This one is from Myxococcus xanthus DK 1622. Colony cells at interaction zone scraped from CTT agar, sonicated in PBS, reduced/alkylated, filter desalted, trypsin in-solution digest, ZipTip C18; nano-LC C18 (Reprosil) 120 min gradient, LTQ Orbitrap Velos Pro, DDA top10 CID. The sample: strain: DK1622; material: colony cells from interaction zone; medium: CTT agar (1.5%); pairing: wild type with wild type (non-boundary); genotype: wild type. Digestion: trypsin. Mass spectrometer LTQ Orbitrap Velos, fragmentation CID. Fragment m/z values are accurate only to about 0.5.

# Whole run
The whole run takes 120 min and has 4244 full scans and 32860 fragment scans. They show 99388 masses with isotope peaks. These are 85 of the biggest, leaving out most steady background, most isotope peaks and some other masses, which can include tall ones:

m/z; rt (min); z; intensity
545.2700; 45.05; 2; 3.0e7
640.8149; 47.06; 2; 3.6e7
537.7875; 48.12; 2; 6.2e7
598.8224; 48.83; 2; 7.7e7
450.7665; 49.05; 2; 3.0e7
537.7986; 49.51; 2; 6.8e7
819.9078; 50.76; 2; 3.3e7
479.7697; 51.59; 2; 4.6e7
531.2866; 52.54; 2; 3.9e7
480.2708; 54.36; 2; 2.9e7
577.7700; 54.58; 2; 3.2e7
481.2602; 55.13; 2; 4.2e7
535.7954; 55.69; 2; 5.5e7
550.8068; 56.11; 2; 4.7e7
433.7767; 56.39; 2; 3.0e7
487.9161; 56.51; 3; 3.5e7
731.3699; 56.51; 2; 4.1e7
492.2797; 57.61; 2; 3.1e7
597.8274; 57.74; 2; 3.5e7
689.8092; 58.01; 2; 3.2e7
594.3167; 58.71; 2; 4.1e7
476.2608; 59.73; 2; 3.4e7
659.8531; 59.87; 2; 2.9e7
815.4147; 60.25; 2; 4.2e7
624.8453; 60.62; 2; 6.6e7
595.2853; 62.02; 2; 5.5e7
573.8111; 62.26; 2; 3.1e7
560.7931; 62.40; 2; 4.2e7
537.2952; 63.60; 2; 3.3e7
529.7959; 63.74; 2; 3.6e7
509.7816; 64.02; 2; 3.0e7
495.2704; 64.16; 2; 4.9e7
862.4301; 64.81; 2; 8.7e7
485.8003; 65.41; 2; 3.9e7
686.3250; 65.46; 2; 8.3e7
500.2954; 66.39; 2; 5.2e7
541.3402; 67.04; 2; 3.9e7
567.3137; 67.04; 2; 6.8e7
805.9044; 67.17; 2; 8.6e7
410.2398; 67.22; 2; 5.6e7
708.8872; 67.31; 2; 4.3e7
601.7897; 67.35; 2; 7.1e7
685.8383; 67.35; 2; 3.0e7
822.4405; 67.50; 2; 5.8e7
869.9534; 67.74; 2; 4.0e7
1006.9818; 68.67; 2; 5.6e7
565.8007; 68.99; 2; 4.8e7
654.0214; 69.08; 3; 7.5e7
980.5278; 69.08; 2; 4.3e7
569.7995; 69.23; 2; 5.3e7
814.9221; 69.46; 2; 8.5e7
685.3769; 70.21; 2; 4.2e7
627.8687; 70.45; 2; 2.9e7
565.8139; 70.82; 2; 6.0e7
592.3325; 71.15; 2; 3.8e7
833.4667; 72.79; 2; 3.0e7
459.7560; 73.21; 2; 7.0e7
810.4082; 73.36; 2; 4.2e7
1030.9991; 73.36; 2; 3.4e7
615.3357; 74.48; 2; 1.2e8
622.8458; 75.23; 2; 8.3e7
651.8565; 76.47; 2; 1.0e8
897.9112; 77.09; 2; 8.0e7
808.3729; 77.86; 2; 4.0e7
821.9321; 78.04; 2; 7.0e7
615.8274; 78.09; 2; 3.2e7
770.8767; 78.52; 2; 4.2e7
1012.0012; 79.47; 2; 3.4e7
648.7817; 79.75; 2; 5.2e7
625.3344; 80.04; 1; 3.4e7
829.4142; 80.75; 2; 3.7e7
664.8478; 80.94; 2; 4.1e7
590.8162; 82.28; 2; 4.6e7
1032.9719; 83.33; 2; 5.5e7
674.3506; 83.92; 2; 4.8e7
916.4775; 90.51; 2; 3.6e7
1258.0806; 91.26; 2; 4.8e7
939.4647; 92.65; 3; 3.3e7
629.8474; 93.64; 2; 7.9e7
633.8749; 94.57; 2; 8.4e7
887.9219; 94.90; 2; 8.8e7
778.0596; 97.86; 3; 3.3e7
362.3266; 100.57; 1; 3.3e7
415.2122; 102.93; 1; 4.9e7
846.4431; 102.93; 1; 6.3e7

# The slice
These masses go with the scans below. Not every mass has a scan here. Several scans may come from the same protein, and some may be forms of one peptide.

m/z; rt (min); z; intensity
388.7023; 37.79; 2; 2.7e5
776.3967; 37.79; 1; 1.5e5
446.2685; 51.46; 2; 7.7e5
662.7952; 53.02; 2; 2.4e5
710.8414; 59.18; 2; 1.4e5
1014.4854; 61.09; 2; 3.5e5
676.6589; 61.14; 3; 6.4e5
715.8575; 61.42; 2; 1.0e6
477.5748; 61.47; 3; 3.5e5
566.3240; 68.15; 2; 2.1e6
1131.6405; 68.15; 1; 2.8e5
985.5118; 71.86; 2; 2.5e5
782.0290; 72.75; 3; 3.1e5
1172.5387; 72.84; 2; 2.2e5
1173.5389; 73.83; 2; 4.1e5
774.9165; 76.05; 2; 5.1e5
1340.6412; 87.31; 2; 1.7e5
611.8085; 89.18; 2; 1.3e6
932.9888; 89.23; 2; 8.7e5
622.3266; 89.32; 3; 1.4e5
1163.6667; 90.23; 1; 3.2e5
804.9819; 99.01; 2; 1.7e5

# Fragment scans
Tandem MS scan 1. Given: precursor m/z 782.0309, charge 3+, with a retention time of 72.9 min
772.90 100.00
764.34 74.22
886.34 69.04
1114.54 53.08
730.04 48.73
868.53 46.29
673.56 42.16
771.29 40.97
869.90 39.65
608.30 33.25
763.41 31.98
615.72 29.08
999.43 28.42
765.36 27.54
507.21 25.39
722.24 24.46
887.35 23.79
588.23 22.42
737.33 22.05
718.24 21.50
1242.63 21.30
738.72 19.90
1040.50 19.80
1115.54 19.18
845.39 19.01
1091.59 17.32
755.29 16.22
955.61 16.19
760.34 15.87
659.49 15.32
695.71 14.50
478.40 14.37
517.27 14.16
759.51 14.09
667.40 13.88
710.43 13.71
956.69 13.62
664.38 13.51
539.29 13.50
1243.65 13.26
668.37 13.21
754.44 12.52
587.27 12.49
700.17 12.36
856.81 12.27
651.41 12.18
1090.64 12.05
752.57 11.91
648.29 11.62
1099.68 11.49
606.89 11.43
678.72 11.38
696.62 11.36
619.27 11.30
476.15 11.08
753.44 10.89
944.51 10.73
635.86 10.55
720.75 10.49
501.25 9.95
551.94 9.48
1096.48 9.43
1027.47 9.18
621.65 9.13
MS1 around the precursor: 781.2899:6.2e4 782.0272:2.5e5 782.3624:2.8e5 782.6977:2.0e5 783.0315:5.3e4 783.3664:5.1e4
Suggested sequence: SYAHQPALSFQDLDYTSEGSK
Confidence: very strong, 99%
Ions assigned:
478.40: b9++
507.21: y5+
551.94: b10++
587.27: b5+
606.89: b11-H2O++
608.30: y6+
615.72: b11++
673.56: b12++
730.04: b13++
737.33: b7-H2O+
738.72: y13++
755.29: b7+
771.29: y7+
868.53: b8+
886.34: y8+
887.35: y8+ M+1
999.43: y9+
1027.47: b18++
1090.64: b20-H2O++
1099.68: b20++
1114.54: y10+
1115.54: y10+ M+1
1242.63: y11+
1243.65: y11+ M+1

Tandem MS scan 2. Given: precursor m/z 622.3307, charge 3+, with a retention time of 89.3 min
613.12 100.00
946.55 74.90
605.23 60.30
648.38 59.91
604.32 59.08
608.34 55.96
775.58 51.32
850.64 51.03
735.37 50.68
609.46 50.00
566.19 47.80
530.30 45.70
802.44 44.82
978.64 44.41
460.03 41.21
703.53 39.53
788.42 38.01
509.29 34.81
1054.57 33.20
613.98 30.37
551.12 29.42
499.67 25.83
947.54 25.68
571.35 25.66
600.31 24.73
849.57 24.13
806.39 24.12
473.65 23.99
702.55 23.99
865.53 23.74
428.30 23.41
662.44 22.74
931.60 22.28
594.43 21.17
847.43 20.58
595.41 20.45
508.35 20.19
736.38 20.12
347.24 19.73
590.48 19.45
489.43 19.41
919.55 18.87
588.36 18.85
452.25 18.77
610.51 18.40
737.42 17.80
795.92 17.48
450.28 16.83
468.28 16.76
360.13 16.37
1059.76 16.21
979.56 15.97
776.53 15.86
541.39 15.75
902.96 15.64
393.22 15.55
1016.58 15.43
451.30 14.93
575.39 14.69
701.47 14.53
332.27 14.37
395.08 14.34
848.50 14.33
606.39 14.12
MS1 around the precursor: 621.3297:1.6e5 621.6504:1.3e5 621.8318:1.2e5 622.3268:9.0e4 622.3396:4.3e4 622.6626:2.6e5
Suggested sequence: YPESLSGLVLASPAGFEK
Confidence: very strong, 99%
Ions assigned:
460.03: y9++
530.30: b10++
551.12: y5+
566.19: b11++ or y11++
590.48: b5+
648.38: y6+
735.37: y7+
736.38: y7+ M+1
806.39: y8+
847.43: b8+
848.50: b8+ M+1
919.55: y9+
946.55: b9+
947.54: b9+ M+1
1059.76: b10+

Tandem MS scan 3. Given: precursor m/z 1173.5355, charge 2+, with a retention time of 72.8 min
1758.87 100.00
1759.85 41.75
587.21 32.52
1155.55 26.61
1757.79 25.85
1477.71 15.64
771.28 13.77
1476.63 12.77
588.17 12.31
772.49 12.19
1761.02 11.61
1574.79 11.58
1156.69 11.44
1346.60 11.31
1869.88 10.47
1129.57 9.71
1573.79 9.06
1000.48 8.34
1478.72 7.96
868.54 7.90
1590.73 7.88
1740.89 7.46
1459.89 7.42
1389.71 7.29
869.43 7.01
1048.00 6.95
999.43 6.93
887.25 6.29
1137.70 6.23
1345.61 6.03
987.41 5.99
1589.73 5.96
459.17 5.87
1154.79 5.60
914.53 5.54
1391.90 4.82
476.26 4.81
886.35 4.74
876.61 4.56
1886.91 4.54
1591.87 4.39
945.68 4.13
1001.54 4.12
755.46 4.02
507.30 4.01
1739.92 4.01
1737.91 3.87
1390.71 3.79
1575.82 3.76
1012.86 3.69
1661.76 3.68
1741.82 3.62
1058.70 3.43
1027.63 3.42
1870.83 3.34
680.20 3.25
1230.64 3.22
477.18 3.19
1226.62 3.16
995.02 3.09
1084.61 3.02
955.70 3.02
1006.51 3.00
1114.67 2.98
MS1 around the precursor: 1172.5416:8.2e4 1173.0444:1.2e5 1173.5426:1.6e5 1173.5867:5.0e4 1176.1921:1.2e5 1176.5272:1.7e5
Suggested sequence: SYAHQPALSFQ(+0.98)DLDYTSEGSK picked at isotope +1
Confidence: strong, 90%
Ions assigned:
459.17: b4+
507.30: y5+
587.21: b5+
588.17: b5+ M+1
755.46: b7+
771.28: y7+
886.35: y8+
955.70: b9+
999.43: y9+
1084.61: b10-H2O+
1114.67: y10+
1129.57: y20++
1226.62: y11-NH3+
1346.60: b12+
1477.71: y13+
1478.72: y13+ M+1
1573.79: y14-NH3+
1574.79: b14+
1575.82: b14+ M+1
1590.73: y14+
1591.87: y14+ M+1
1661.76: y15+
1737.91: b15+
1740.89: y16-H2O+
1758.87: y16+
1759.85: y16+ M+1
1869.88: y17-NH3+
1870.83: y17-NH3+ M+1
1886.91: y17+

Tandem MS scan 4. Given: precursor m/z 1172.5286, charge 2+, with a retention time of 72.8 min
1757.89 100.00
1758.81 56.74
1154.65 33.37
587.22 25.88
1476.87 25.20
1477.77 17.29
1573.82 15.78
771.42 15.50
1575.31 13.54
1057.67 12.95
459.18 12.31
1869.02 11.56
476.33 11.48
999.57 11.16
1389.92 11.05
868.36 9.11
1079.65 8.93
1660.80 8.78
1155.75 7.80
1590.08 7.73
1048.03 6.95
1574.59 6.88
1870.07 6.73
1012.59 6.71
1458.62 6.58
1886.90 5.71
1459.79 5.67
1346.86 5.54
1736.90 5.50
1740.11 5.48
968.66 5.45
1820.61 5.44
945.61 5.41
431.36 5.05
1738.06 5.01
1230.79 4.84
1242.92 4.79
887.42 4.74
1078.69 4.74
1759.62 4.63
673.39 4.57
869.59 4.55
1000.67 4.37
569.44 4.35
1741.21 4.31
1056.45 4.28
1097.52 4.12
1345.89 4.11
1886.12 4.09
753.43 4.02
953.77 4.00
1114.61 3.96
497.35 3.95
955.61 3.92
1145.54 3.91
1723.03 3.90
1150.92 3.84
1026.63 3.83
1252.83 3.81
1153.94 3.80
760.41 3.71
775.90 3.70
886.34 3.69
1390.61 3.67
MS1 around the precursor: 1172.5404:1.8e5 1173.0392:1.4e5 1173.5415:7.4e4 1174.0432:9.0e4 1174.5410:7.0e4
Same neutral mass as scan 1, at another charge and at about the same time. Recurring here: that scan's b5+, y7+, y8+, y9+ and y10+.
Suggested sequence: SYAHQPALSFQDLDYTSEGSK
Confidence: strong, 90%
Ions assigned:
431.36: a4+
459.18: b4+
569.44: b5-H2O+
587.22: b5+
753.43: y7-H2O+
771.42: y7+
868.36: b8+ or y8-H2O+
886.34: y8+
955.61: b9+
999.57: y9+
1000.67: y9+ M+1
1097.52: y10-NH3+
1114.61: y10+
1230.79: b11+
1389.92: y12+
1476.87: y13+
1477.77: y13+ M+1
1573.82: b14+
1660.80: y15+
1736.90: b15+
1738.06: b15+ M+1
1757.89: y16+
1758.81: y16+ M+1
1869.02: y17-NH3+
1870.07: y17-NH3+ M+1
1886.12: y17+

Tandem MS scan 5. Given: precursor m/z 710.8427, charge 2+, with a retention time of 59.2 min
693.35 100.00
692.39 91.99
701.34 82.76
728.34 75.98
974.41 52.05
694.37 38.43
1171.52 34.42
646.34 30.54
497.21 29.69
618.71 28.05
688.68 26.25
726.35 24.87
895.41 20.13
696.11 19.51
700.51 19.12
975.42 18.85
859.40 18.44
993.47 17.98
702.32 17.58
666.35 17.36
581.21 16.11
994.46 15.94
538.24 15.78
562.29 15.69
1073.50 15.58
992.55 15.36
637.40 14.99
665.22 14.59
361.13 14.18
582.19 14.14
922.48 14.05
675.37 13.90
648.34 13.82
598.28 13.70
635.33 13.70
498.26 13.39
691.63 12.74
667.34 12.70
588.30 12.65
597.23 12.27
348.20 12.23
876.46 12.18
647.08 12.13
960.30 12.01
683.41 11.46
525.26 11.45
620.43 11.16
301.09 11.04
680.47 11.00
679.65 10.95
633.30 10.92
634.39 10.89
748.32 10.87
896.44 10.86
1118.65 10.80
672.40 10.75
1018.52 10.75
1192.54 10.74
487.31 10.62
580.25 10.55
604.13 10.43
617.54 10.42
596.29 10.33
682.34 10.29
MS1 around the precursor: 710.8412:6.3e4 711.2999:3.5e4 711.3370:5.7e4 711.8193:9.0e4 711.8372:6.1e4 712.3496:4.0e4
Suggested sequence: IAYVDMPGSGPDAK
Confidence: strong, 90%
Ions assigned:
348.20: b3+
487.31: y5+
562.29: b5+
675.37: b6-H2O+
693.35: b6+
694.37: b6+ M+1
701.34: p-H2O++
728.34: y8+
859.40: y9+
974.41: y10+
975.42: y10+ M+1
1073.50: y11+

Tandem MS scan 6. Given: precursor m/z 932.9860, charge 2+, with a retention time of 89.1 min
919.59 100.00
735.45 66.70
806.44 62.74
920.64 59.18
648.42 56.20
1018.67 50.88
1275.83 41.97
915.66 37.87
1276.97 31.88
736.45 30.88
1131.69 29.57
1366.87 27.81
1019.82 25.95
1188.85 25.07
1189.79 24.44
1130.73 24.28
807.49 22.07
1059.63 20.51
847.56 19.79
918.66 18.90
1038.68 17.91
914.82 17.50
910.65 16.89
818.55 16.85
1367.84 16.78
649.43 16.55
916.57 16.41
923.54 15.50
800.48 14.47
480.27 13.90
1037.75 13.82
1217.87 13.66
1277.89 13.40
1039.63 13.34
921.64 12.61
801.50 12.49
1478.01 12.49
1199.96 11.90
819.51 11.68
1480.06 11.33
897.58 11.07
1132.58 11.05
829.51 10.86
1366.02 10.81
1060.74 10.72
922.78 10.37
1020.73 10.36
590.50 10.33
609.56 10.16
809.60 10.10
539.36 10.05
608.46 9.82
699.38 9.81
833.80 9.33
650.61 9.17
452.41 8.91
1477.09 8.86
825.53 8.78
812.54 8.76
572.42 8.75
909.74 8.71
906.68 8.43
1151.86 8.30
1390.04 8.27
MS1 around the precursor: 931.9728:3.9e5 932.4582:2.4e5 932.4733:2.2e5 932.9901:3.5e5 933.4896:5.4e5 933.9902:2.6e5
Same neutral mass as scan 2, in a different charge state and at about the same time. Recurring here: scan 2's b5+, b8+, b10+, y6+, y7+, y8+ and y9+.
Suggested sequence: YPESLSGLVLASPAGFEK
Confidence: very strong, 99%
Ions assigned:
480.27: y4+
572.42: b5-H2O+
590.50: b5+
648.42: y6+
735.45: y7+
736.45: y7+ M+1
806.44: y8+
807.49: y8+ M+1
829.51: b8-H2O+
847.56: b8+
919.59: y9+
920.64: y9+ M+1
1018.67: y10+
1019.82: y10+ M+1
1059.63: b10+
1060.74: b10+ M+1
1130.73: b11+
1131.69: y11+
1132.58: y11+ M+1
1188.85: y12+
1217.87: b12+
1275.83: y13+
1276.97: y13+ M+1

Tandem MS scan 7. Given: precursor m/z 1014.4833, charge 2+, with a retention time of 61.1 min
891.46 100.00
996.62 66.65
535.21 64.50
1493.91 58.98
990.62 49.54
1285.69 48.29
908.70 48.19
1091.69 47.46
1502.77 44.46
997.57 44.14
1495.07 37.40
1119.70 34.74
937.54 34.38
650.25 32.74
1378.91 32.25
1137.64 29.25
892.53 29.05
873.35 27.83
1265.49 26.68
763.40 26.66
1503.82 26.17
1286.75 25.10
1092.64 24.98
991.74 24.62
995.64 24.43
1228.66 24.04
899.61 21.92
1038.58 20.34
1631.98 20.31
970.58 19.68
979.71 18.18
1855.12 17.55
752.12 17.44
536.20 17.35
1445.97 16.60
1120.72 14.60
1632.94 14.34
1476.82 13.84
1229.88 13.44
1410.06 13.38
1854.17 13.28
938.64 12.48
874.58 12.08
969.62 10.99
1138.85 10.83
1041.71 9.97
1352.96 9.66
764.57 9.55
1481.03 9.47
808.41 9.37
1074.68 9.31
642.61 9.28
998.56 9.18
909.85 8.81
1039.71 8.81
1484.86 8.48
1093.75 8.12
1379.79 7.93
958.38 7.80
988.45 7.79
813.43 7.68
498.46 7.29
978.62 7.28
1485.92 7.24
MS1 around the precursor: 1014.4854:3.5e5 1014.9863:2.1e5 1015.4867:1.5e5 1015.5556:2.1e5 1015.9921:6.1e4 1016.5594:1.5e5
Suggested sequence: LVALEGC(+57.02)GHTVQLDC(+57.02)AER
Confidence: very strong, 99%
Ions assigned:
498.46: a5+
535.21: y4+
536.20: y4+ M+1
650.25: y5+
752.12: y13++
763.40: y6+
764.57: y6+ M+1
873.35: y15++ or y7-H2O+
891.46: y7+
892.53: y7+ M+1
899.61: y16-H2O++
908.70: y16++
937.54: b9+
938.64: b9+ M+1
958.38: y17++
990.62: y8+
991.74: y8+ M+1
1038.58: b10+
1039.71: b10+ M+1
1091.69: y9+
1092.64: y9+ M+1
1119.70: b11-H2O+
1120.72: b11-H2O+ M+1
1137.64: b11+
1228.66: y10+
1265.49: b12+
1285.69: y11+
1286.75: y11+ M+1
1378.91: b13+
1379.79: b13+ M+1
1476.82: b14-NH3+
1493.91: b14+
1495.07: b14+ M+1
1502.77: y13+
1503.82: y13+ M+1
1631.98: y14+
1632.94: y14+ M+1
1854.17: b17+
1855.12: b17+ M+1

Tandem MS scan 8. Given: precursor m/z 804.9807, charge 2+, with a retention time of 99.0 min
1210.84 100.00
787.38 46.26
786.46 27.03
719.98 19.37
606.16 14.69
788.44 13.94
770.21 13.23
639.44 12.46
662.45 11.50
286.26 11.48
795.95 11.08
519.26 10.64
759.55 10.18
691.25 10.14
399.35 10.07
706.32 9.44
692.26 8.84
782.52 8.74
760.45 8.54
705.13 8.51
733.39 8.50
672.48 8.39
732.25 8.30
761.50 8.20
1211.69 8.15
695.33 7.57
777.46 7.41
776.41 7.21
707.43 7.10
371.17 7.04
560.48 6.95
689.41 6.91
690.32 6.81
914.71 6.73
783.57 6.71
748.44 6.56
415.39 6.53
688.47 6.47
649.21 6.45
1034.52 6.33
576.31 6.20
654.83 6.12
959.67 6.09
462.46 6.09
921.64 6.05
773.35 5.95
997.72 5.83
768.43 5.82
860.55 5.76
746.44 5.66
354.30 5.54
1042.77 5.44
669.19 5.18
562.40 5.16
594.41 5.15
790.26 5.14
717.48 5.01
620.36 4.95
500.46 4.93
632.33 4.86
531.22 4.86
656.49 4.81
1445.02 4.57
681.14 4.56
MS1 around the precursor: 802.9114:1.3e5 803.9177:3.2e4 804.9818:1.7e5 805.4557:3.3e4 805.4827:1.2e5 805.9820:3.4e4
Suggested sequence: ADVIPAGALILLESVK
Confidence: strong, 90%
Ions assigned:
286.26: b3+
371.17: a4+
399.35: b4+
462.46: y4+
606.16: y12++ or b7-H2O+
662.45: y13++
688.47: y6+
695.33: b8+
795.95: p-H2O++
914.71: y8+
921.64: b10+
1034.52: b11+
1042.77: y10+
1210.84: y12+
1211.69: y12+ M+1
1445.02: b15-H2O+

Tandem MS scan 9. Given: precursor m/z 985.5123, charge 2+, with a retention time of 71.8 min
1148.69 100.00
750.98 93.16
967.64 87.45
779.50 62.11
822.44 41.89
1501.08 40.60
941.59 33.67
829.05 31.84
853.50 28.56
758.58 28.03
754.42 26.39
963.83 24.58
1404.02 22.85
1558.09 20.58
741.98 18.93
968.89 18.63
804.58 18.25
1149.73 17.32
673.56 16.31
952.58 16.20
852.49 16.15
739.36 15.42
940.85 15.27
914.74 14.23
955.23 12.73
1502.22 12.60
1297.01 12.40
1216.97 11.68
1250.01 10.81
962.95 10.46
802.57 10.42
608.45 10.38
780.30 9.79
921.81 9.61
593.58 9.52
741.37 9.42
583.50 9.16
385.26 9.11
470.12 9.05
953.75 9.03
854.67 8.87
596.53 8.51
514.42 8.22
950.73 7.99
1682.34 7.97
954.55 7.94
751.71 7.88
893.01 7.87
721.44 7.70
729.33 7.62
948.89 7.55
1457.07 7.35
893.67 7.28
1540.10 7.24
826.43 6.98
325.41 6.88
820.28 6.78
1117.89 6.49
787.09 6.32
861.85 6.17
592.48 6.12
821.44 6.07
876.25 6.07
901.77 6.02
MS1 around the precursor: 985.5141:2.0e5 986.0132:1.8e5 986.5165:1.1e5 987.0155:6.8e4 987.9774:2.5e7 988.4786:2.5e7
Suggested sequence: LAEVGPPGTPVVVYC(+57.02)AAGGR
Confidence: very strong, 99%
Ions assigned:
385.26: a4+
470.12: b5+
721.44: b8+
741.98: y15-H2O++
750.98: y15++
754.42: y7+
779.50: y16++
804.58: b9-H2O+
822.44: b9+
829.05: y17++
853.50: y8+
854.67: y8+ M+1
893.67: y18++
901.77: b10-H2O+
952.58: y9+
953.75: y9+ M+1
1117.89: b12+
1148.69: y11+
1149.73: y11+ M+1
1216.97: b13+
1404.02: y14+
1501.08: y15+
1502.22: y15+ M+1
1558.09: y16+

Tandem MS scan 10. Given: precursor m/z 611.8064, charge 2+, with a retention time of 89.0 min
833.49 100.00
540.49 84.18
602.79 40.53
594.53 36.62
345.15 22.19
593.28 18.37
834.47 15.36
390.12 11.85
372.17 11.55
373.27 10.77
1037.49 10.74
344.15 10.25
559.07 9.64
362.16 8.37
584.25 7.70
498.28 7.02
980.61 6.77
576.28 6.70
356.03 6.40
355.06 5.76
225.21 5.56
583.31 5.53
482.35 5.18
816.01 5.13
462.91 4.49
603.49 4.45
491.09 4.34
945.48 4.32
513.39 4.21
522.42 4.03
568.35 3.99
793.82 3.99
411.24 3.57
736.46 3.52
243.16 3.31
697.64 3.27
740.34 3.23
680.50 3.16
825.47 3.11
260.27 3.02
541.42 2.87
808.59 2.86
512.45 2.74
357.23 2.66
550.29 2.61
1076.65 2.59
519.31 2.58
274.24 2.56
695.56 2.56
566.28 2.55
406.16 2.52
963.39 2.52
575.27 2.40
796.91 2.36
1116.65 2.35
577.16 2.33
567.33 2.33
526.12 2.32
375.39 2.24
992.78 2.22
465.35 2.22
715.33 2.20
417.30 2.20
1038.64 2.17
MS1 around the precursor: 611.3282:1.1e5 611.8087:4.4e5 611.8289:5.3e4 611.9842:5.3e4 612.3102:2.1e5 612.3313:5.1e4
Suggested sequence: ANGFPDVFDLK
Confidence: very strong, 99%
Ions assigned:
225.21: b3-H2O+
260.27: y2+
362.16: a4+
372.17: b4-H2O+
375.39: y3+
390.12: b4+
522.42: y4+
584.25: b6-H2O+
602.79: p-H2O++
736.46: y6+
833.49: y7+
834.47: y7+ M+1
945.48: b9-H2O+
980.61: y8+
1037.49: y9+
1038.64: y9+ M+1
1076.65: b10+

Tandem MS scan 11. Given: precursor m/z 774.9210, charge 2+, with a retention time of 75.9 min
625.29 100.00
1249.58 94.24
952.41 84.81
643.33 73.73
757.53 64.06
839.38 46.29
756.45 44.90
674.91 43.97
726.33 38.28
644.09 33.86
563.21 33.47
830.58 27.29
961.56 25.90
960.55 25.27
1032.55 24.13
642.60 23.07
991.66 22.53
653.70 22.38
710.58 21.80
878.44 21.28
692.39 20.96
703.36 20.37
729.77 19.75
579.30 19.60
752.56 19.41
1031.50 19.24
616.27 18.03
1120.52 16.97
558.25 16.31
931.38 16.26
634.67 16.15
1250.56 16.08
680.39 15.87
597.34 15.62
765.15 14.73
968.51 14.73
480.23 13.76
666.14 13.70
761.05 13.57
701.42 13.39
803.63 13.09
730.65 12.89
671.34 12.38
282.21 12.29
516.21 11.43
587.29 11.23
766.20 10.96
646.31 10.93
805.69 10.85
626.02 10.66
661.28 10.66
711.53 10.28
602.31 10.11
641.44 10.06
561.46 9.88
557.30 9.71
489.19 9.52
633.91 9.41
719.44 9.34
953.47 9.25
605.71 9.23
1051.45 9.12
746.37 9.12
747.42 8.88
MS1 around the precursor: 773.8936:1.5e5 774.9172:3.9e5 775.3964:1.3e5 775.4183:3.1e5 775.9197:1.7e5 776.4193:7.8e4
Suggested sequence: VTVPTVIIYGTDDR
Confidence: very strong, 99%
Ions assigned:
282.21: b3-H2O+
480.23: b5-H2O+
489.19: y4-NH3+
563.21: y5+
579.30: b6-H2O+
597.34: b6+
625.29: y11++
674.91: y12++
692.39: b7-H2O+
726.33: y6+
839.38: y7+
952.41: y8+
953.47: y8+ M+1
968.51: b9-H2O+
1051.45: y9+
1249.58: y11+
1250.56: y11+ M+1

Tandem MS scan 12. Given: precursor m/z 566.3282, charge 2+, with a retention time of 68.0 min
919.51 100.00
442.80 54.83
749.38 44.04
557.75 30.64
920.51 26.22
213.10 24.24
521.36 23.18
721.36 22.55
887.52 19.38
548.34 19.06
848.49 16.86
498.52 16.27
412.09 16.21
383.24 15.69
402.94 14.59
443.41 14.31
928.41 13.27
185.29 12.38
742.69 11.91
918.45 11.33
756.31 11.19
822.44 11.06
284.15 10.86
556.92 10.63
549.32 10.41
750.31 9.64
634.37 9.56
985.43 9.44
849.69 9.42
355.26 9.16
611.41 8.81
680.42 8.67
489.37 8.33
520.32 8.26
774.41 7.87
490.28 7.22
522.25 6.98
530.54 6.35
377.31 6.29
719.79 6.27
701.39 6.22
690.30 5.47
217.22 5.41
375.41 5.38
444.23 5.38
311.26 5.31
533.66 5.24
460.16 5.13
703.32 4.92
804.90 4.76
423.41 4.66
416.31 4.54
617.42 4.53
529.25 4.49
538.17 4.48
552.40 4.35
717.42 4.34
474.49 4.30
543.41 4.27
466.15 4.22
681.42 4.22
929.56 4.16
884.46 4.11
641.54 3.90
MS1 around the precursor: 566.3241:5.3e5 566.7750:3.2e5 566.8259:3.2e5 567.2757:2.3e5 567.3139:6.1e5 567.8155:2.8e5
Suggested sequence: VIAVDLPGYGK
Confidence: very strong, 99%
Ions assigned:
185.29: a2+
213.10: b2+
284.15: b3+
355.26: a4+
383.24: b4+
521.36: y5+
522.25: y5+ M+1
557.75: p-H2O++
611.41: b6+
617.42: y6-NH3+
634.37: y6+
680.42: a7+
749.38: y7+
750.31: y7+ M+1
848.49: y8+
919.51: y9+
920.51: y9+ M+1
928.41: b9+
929.56: b9+ M+1
985.43: b10+

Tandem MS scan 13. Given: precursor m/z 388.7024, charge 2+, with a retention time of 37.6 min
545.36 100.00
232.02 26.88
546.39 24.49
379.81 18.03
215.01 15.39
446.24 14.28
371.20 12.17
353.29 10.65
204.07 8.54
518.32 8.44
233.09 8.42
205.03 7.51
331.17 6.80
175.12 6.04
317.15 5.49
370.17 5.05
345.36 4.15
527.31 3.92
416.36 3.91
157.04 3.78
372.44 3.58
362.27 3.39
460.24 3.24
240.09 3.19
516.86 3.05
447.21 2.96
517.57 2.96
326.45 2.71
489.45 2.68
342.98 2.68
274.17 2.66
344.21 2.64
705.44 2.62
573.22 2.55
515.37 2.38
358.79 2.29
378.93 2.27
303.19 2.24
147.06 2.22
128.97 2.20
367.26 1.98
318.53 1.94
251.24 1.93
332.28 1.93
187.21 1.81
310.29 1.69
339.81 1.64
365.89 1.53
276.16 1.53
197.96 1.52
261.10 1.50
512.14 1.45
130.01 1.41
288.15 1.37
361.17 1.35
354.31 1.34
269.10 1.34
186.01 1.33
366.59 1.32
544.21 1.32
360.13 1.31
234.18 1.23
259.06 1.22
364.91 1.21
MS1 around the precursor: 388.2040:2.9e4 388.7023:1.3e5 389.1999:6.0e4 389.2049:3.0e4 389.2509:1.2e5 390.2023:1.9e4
Suggested sequence: AC(+57.02)VELGK
Confidence: very strong, 99%
Ions assigned:
147.06: y1+
204.07: y2+ or a2+
232.02: b2+
303.19: a3+
317.15: y3+
331.17: b3+
353.29: y6++
379.81: p-H2O++
446.24: y4+
447.21: y4+ M+1
460.24: b4+
527.31: y5-H2O+
545.36: y5+
546.39: y5+ M+1
573.22: b5+
705.44: y6+

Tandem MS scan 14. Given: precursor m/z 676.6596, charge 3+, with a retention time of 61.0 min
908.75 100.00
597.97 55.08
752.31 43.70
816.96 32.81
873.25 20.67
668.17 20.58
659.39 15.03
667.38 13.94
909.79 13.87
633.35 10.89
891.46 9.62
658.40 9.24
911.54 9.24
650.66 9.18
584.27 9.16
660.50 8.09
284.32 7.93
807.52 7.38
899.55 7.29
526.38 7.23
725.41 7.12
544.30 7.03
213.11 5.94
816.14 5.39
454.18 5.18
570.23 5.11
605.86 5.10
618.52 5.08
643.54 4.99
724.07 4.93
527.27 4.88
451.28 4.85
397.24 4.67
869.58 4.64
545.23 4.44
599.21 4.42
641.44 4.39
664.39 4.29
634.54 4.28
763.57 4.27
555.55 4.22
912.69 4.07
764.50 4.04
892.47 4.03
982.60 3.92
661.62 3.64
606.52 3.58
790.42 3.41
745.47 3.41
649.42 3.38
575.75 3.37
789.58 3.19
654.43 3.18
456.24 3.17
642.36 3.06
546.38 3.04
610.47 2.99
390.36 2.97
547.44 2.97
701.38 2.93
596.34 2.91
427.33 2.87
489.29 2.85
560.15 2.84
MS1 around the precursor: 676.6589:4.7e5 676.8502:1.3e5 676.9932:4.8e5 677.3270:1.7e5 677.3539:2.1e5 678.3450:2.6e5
Same neutral mass as scan 7, at another charge and at about the same time. Recurring here: scan 7's y7+, y13++ and y16++.
Suggested sequence: LVALEGC(+57.02)GHTVQLDC(+57.02)AER
Confidence: very strong, 99%
Ions assigned:
213.11: b2+
284.32: b3+
397.24: b4+
526.38: b5+
633.35: b12++ or y5-NH3+
643.54: y11++
725.41: b7-H2O+
752.31: y13++
873.25: y15++
891.46: y7+
892.47: y7+ M+1
908.75: y16++

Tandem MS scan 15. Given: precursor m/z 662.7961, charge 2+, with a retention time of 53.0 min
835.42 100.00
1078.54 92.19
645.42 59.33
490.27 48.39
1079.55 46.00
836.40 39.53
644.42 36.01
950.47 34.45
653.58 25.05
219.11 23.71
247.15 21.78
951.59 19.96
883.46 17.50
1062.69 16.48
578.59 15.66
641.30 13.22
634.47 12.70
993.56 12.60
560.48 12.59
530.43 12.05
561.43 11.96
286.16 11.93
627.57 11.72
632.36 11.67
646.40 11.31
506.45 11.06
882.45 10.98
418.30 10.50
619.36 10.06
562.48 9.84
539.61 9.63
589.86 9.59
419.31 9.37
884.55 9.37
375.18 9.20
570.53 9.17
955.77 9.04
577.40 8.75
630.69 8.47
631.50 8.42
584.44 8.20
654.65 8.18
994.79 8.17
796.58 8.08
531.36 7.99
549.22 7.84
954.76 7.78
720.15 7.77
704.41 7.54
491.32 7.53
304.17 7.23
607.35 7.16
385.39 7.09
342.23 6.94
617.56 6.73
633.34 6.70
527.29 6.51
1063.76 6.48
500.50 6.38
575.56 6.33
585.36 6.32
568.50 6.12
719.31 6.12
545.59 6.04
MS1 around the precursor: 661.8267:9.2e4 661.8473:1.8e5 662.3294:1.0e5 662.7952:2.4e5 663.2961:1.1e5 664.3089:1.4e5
Suggested sequence: FVGADPMTSEDR
Confidence: very strong, 99%
Ions assigned:
219.11: a2+
247.15: b2+
286.16: b3-H2O+
304.17: b3+
375.18: b4+
418.30: y7++
490.27: b5+
491.32: b5+ M+1
607.35: y5+
835.42: y7+
836.40: y7+ M+1
950.47: y8+
951.59: y8+ M+1
1078.54: y10+
1079.55: y10+ M+1

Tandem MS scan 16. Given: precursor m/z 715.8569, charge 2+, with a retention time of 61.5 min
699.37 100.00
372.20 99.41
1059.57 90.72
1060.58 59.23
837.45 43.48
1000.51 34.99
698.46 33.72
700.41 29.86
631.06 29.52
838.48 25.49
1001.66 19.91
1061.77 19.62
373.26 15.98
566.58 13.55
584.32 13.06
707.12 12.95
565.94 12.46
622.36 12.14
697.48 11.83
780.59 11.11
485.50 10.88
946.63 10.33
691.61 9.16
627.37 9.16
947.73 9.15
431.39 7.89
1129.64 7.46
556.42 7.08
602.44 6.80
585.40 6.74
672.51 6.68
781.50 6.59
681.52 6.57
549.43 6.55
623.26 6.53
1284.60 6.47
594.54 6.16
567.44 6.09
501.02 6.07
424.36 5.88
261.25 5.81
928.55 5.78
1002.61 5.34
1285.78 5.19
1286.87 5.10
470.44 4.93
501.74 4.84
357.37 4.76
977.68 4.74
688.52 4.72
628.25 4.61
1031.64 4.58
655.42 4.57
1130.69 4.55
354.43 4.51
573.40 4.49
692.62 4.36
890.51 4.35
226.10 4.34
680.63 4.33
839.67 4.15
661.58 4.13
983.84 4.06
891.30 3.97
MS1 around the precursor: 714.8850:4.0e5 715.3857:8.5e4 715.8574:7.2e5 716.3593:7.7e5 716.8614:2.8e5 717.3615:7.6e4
Suggested sequence: GIMEYGASHIPGAK
Confidence: very strong, 99%
Ions assigned:
372.20: y4+
373.26: y4+ M+1
485.50: y5+
622.36: y6+
631.06: y12++
707.12: p-H2O++
780.59: y8+
781.50: y8+ M+1
837.45: y9+
838.48: y9+ M+1
928.55: b9-H2O+
946.63: b9+
1000.51: y10+
1001.66: y10+ M+1
1059.57: b10+
1060.58: b10+ M+1
1129.64: y11+
1130.69: y11+ M+1
1284.60: b13+
1285.78: b13+ M+1

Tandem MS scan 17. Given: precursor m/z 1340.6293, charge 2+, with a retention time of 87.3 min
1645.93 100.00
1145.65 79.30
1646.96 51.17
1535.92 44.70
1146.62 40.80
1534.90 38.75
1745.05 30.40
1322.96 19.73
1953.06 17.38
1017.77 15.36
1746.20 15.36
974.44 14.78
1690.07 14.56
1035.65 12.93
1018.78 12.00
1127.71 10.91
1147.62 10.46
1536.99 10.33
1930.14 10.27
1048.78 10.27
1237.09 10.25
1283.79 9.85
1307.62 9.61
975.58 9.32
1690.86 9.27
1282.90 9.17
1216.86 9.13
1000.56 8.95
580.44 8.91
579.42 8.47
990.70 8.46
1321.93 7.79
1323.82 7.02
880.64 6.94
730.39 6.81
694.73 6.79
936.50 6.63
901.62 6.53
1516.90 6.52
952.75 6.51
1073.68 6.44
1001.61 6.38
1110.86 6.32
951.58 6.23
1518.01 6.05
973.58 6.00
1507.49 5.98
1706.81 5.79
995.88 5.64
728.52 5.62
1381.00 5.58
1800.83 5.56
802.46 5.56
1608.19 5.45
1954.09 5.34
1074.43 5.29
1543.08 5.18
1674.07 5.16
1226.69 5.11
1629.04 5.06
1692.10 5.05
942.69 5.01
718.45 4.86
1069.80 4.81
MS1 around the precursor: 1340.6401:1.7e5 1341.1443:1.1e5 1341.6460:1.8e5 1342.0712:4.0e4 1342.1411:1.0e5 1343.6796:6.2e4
Relative to scan 5, the neutral mass is about 1259.57 Da heavier. Shared peaks include scan 5's y8+, y10+ and y11+. Moved by the same mass: that scan's b6+ to 1953.06 (b18+ here).
Suggested sequence: TANQYGMAVVPQIAYVDMPGSGPDAK
Confidence: weak, 60%
Alternatives: anything else (weak, 40%)
Ions assigned:
728.52: y8+
936.50: b9+
974.44: y10+
975.58: y10+ M+1
1017.77: b10-H2O+
1018.78: b10-H2O+ M+1
1035.65: b10+
1073.68: y11+
1307.62: y13+
1645.93: y16+
1646.96: y16+ M+1
1690.07: b16-NH3+
1706.81: b16+
1745.05: y17+
1746.20: y17+ M+1
1953.06: b18+
1954.09: b18+ M+1

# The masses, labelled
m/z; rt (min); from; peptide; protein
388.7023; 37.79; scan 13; AC(+57.02)VELGK; hslV
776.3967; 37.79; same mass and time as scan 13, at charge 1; AC(+57.02)VELGK; hslV
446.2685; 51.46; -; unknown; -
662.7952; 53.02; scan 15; FVGADPMTSEDR; Phosphatase, Ppx/GppA family (Q1D0C7)
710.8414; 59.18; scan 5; IAYVDMPGSGPDAK; Hydrolase, alpha/beta fold family (Q1DFS1)
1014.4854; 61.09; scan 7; LVALEGC(+57.02)GHTVQLDC(+57.02)AER; Hydrolase, alpha/beta fold family (Q1DFS1)
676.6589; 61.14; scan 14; LVALEGC(+57.02)GHTVQLDC(+57.02)AER; Hydrolase, alpha/beta fold family (Q1DFS1)
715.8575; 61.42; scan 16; GIMEYGASHIPGAK; Hydrolase, alpha/beta fold family (Q1DFS1)
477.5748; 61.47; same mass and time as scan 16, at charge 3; GIMEYGASHIPGAK; Hydrolase, alpha/beta fold family (Q1DFS1)
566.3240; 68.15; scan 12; VIAVDLPGYGK; Hydrolase, alpha/beta fold family (Q1DFS1)
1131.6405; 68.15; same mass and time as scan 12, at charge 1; VIAVDLPGYGK; Hydrolase, alpha/beta fold family (Q1DFS1)
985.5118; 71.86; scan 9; LAEVGPPGTPVVVYC(+57.02)AAGGR; Rhodanese domain protein (Q1DFU2)
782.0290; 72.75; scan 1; SYAHQPALSFQDLDYTSEGSK; Hydrolase, alpha/beta fold family (Q1DFS1)
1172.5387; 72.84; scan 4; SYAHQPALSFQDLDYTSEGSK; Hydrolase, alpha/beta fold family (Q1DFS1)
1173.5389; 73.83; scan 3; SYAHQPALSFQ(+0.98)DLDYTSEGSK picked at isotope +1; Hydrolase, alpha/beta fold family (Q1DFS1)
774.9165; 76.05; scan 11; VTVPTVIIYGTDDR; Hydrolase, alpha/beta fold family (Q1DFS1)
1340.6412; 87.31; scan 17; TANQYGMAVVPQIAYVDMPGSGPDAK (uncertain); Hydrolase, alpha/beta fold family (Q1DFS1), if the peptide is right
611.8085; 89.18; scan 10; ANGFPDVFDLK; Rhodanese domain protein (Q1DFU2)
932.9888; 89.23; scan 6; YPESLSGLVLASPAGFEK; Hydrolase, alpha/beta fold family (Q1DFS1)
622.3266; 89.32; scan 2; YPESLSGLVLASPAGFEK; Hydrolase, alpha/beta fold family (Q1DFS1)
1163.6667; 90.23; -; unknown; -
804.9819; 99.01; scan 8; ADVIPAGALILLESVK; Phosphatase, Ppx/GppA family (Q1D0C7)

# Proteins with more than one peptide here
- Scans 1, 2, 3, 4, 5, 6, 7, 11, 12, 14 and 16: 7 peptides of Hydrolase, alpha/beta fold family (MXAN_0220, Q1DFS1). These scans cover residues 24-44, 69-82, 111-121, 170-187, 272-285 and 299-330 of its 396 residues. Scan 17 may belong here too.
- Scans 8 and 15: 2 peptides of Phosphatase, Ppx/GppA family (MXAN_5759, Q1D0C7). These scans cover residues 171-182 and 266-281 of its 311 residues.
- Scans 9 and 10: 2 peptides of Rhodanese domain protein (MXAN_0199, Q1DFU2). These scans cover residues 49-68 and 78-88 of its 93 residues.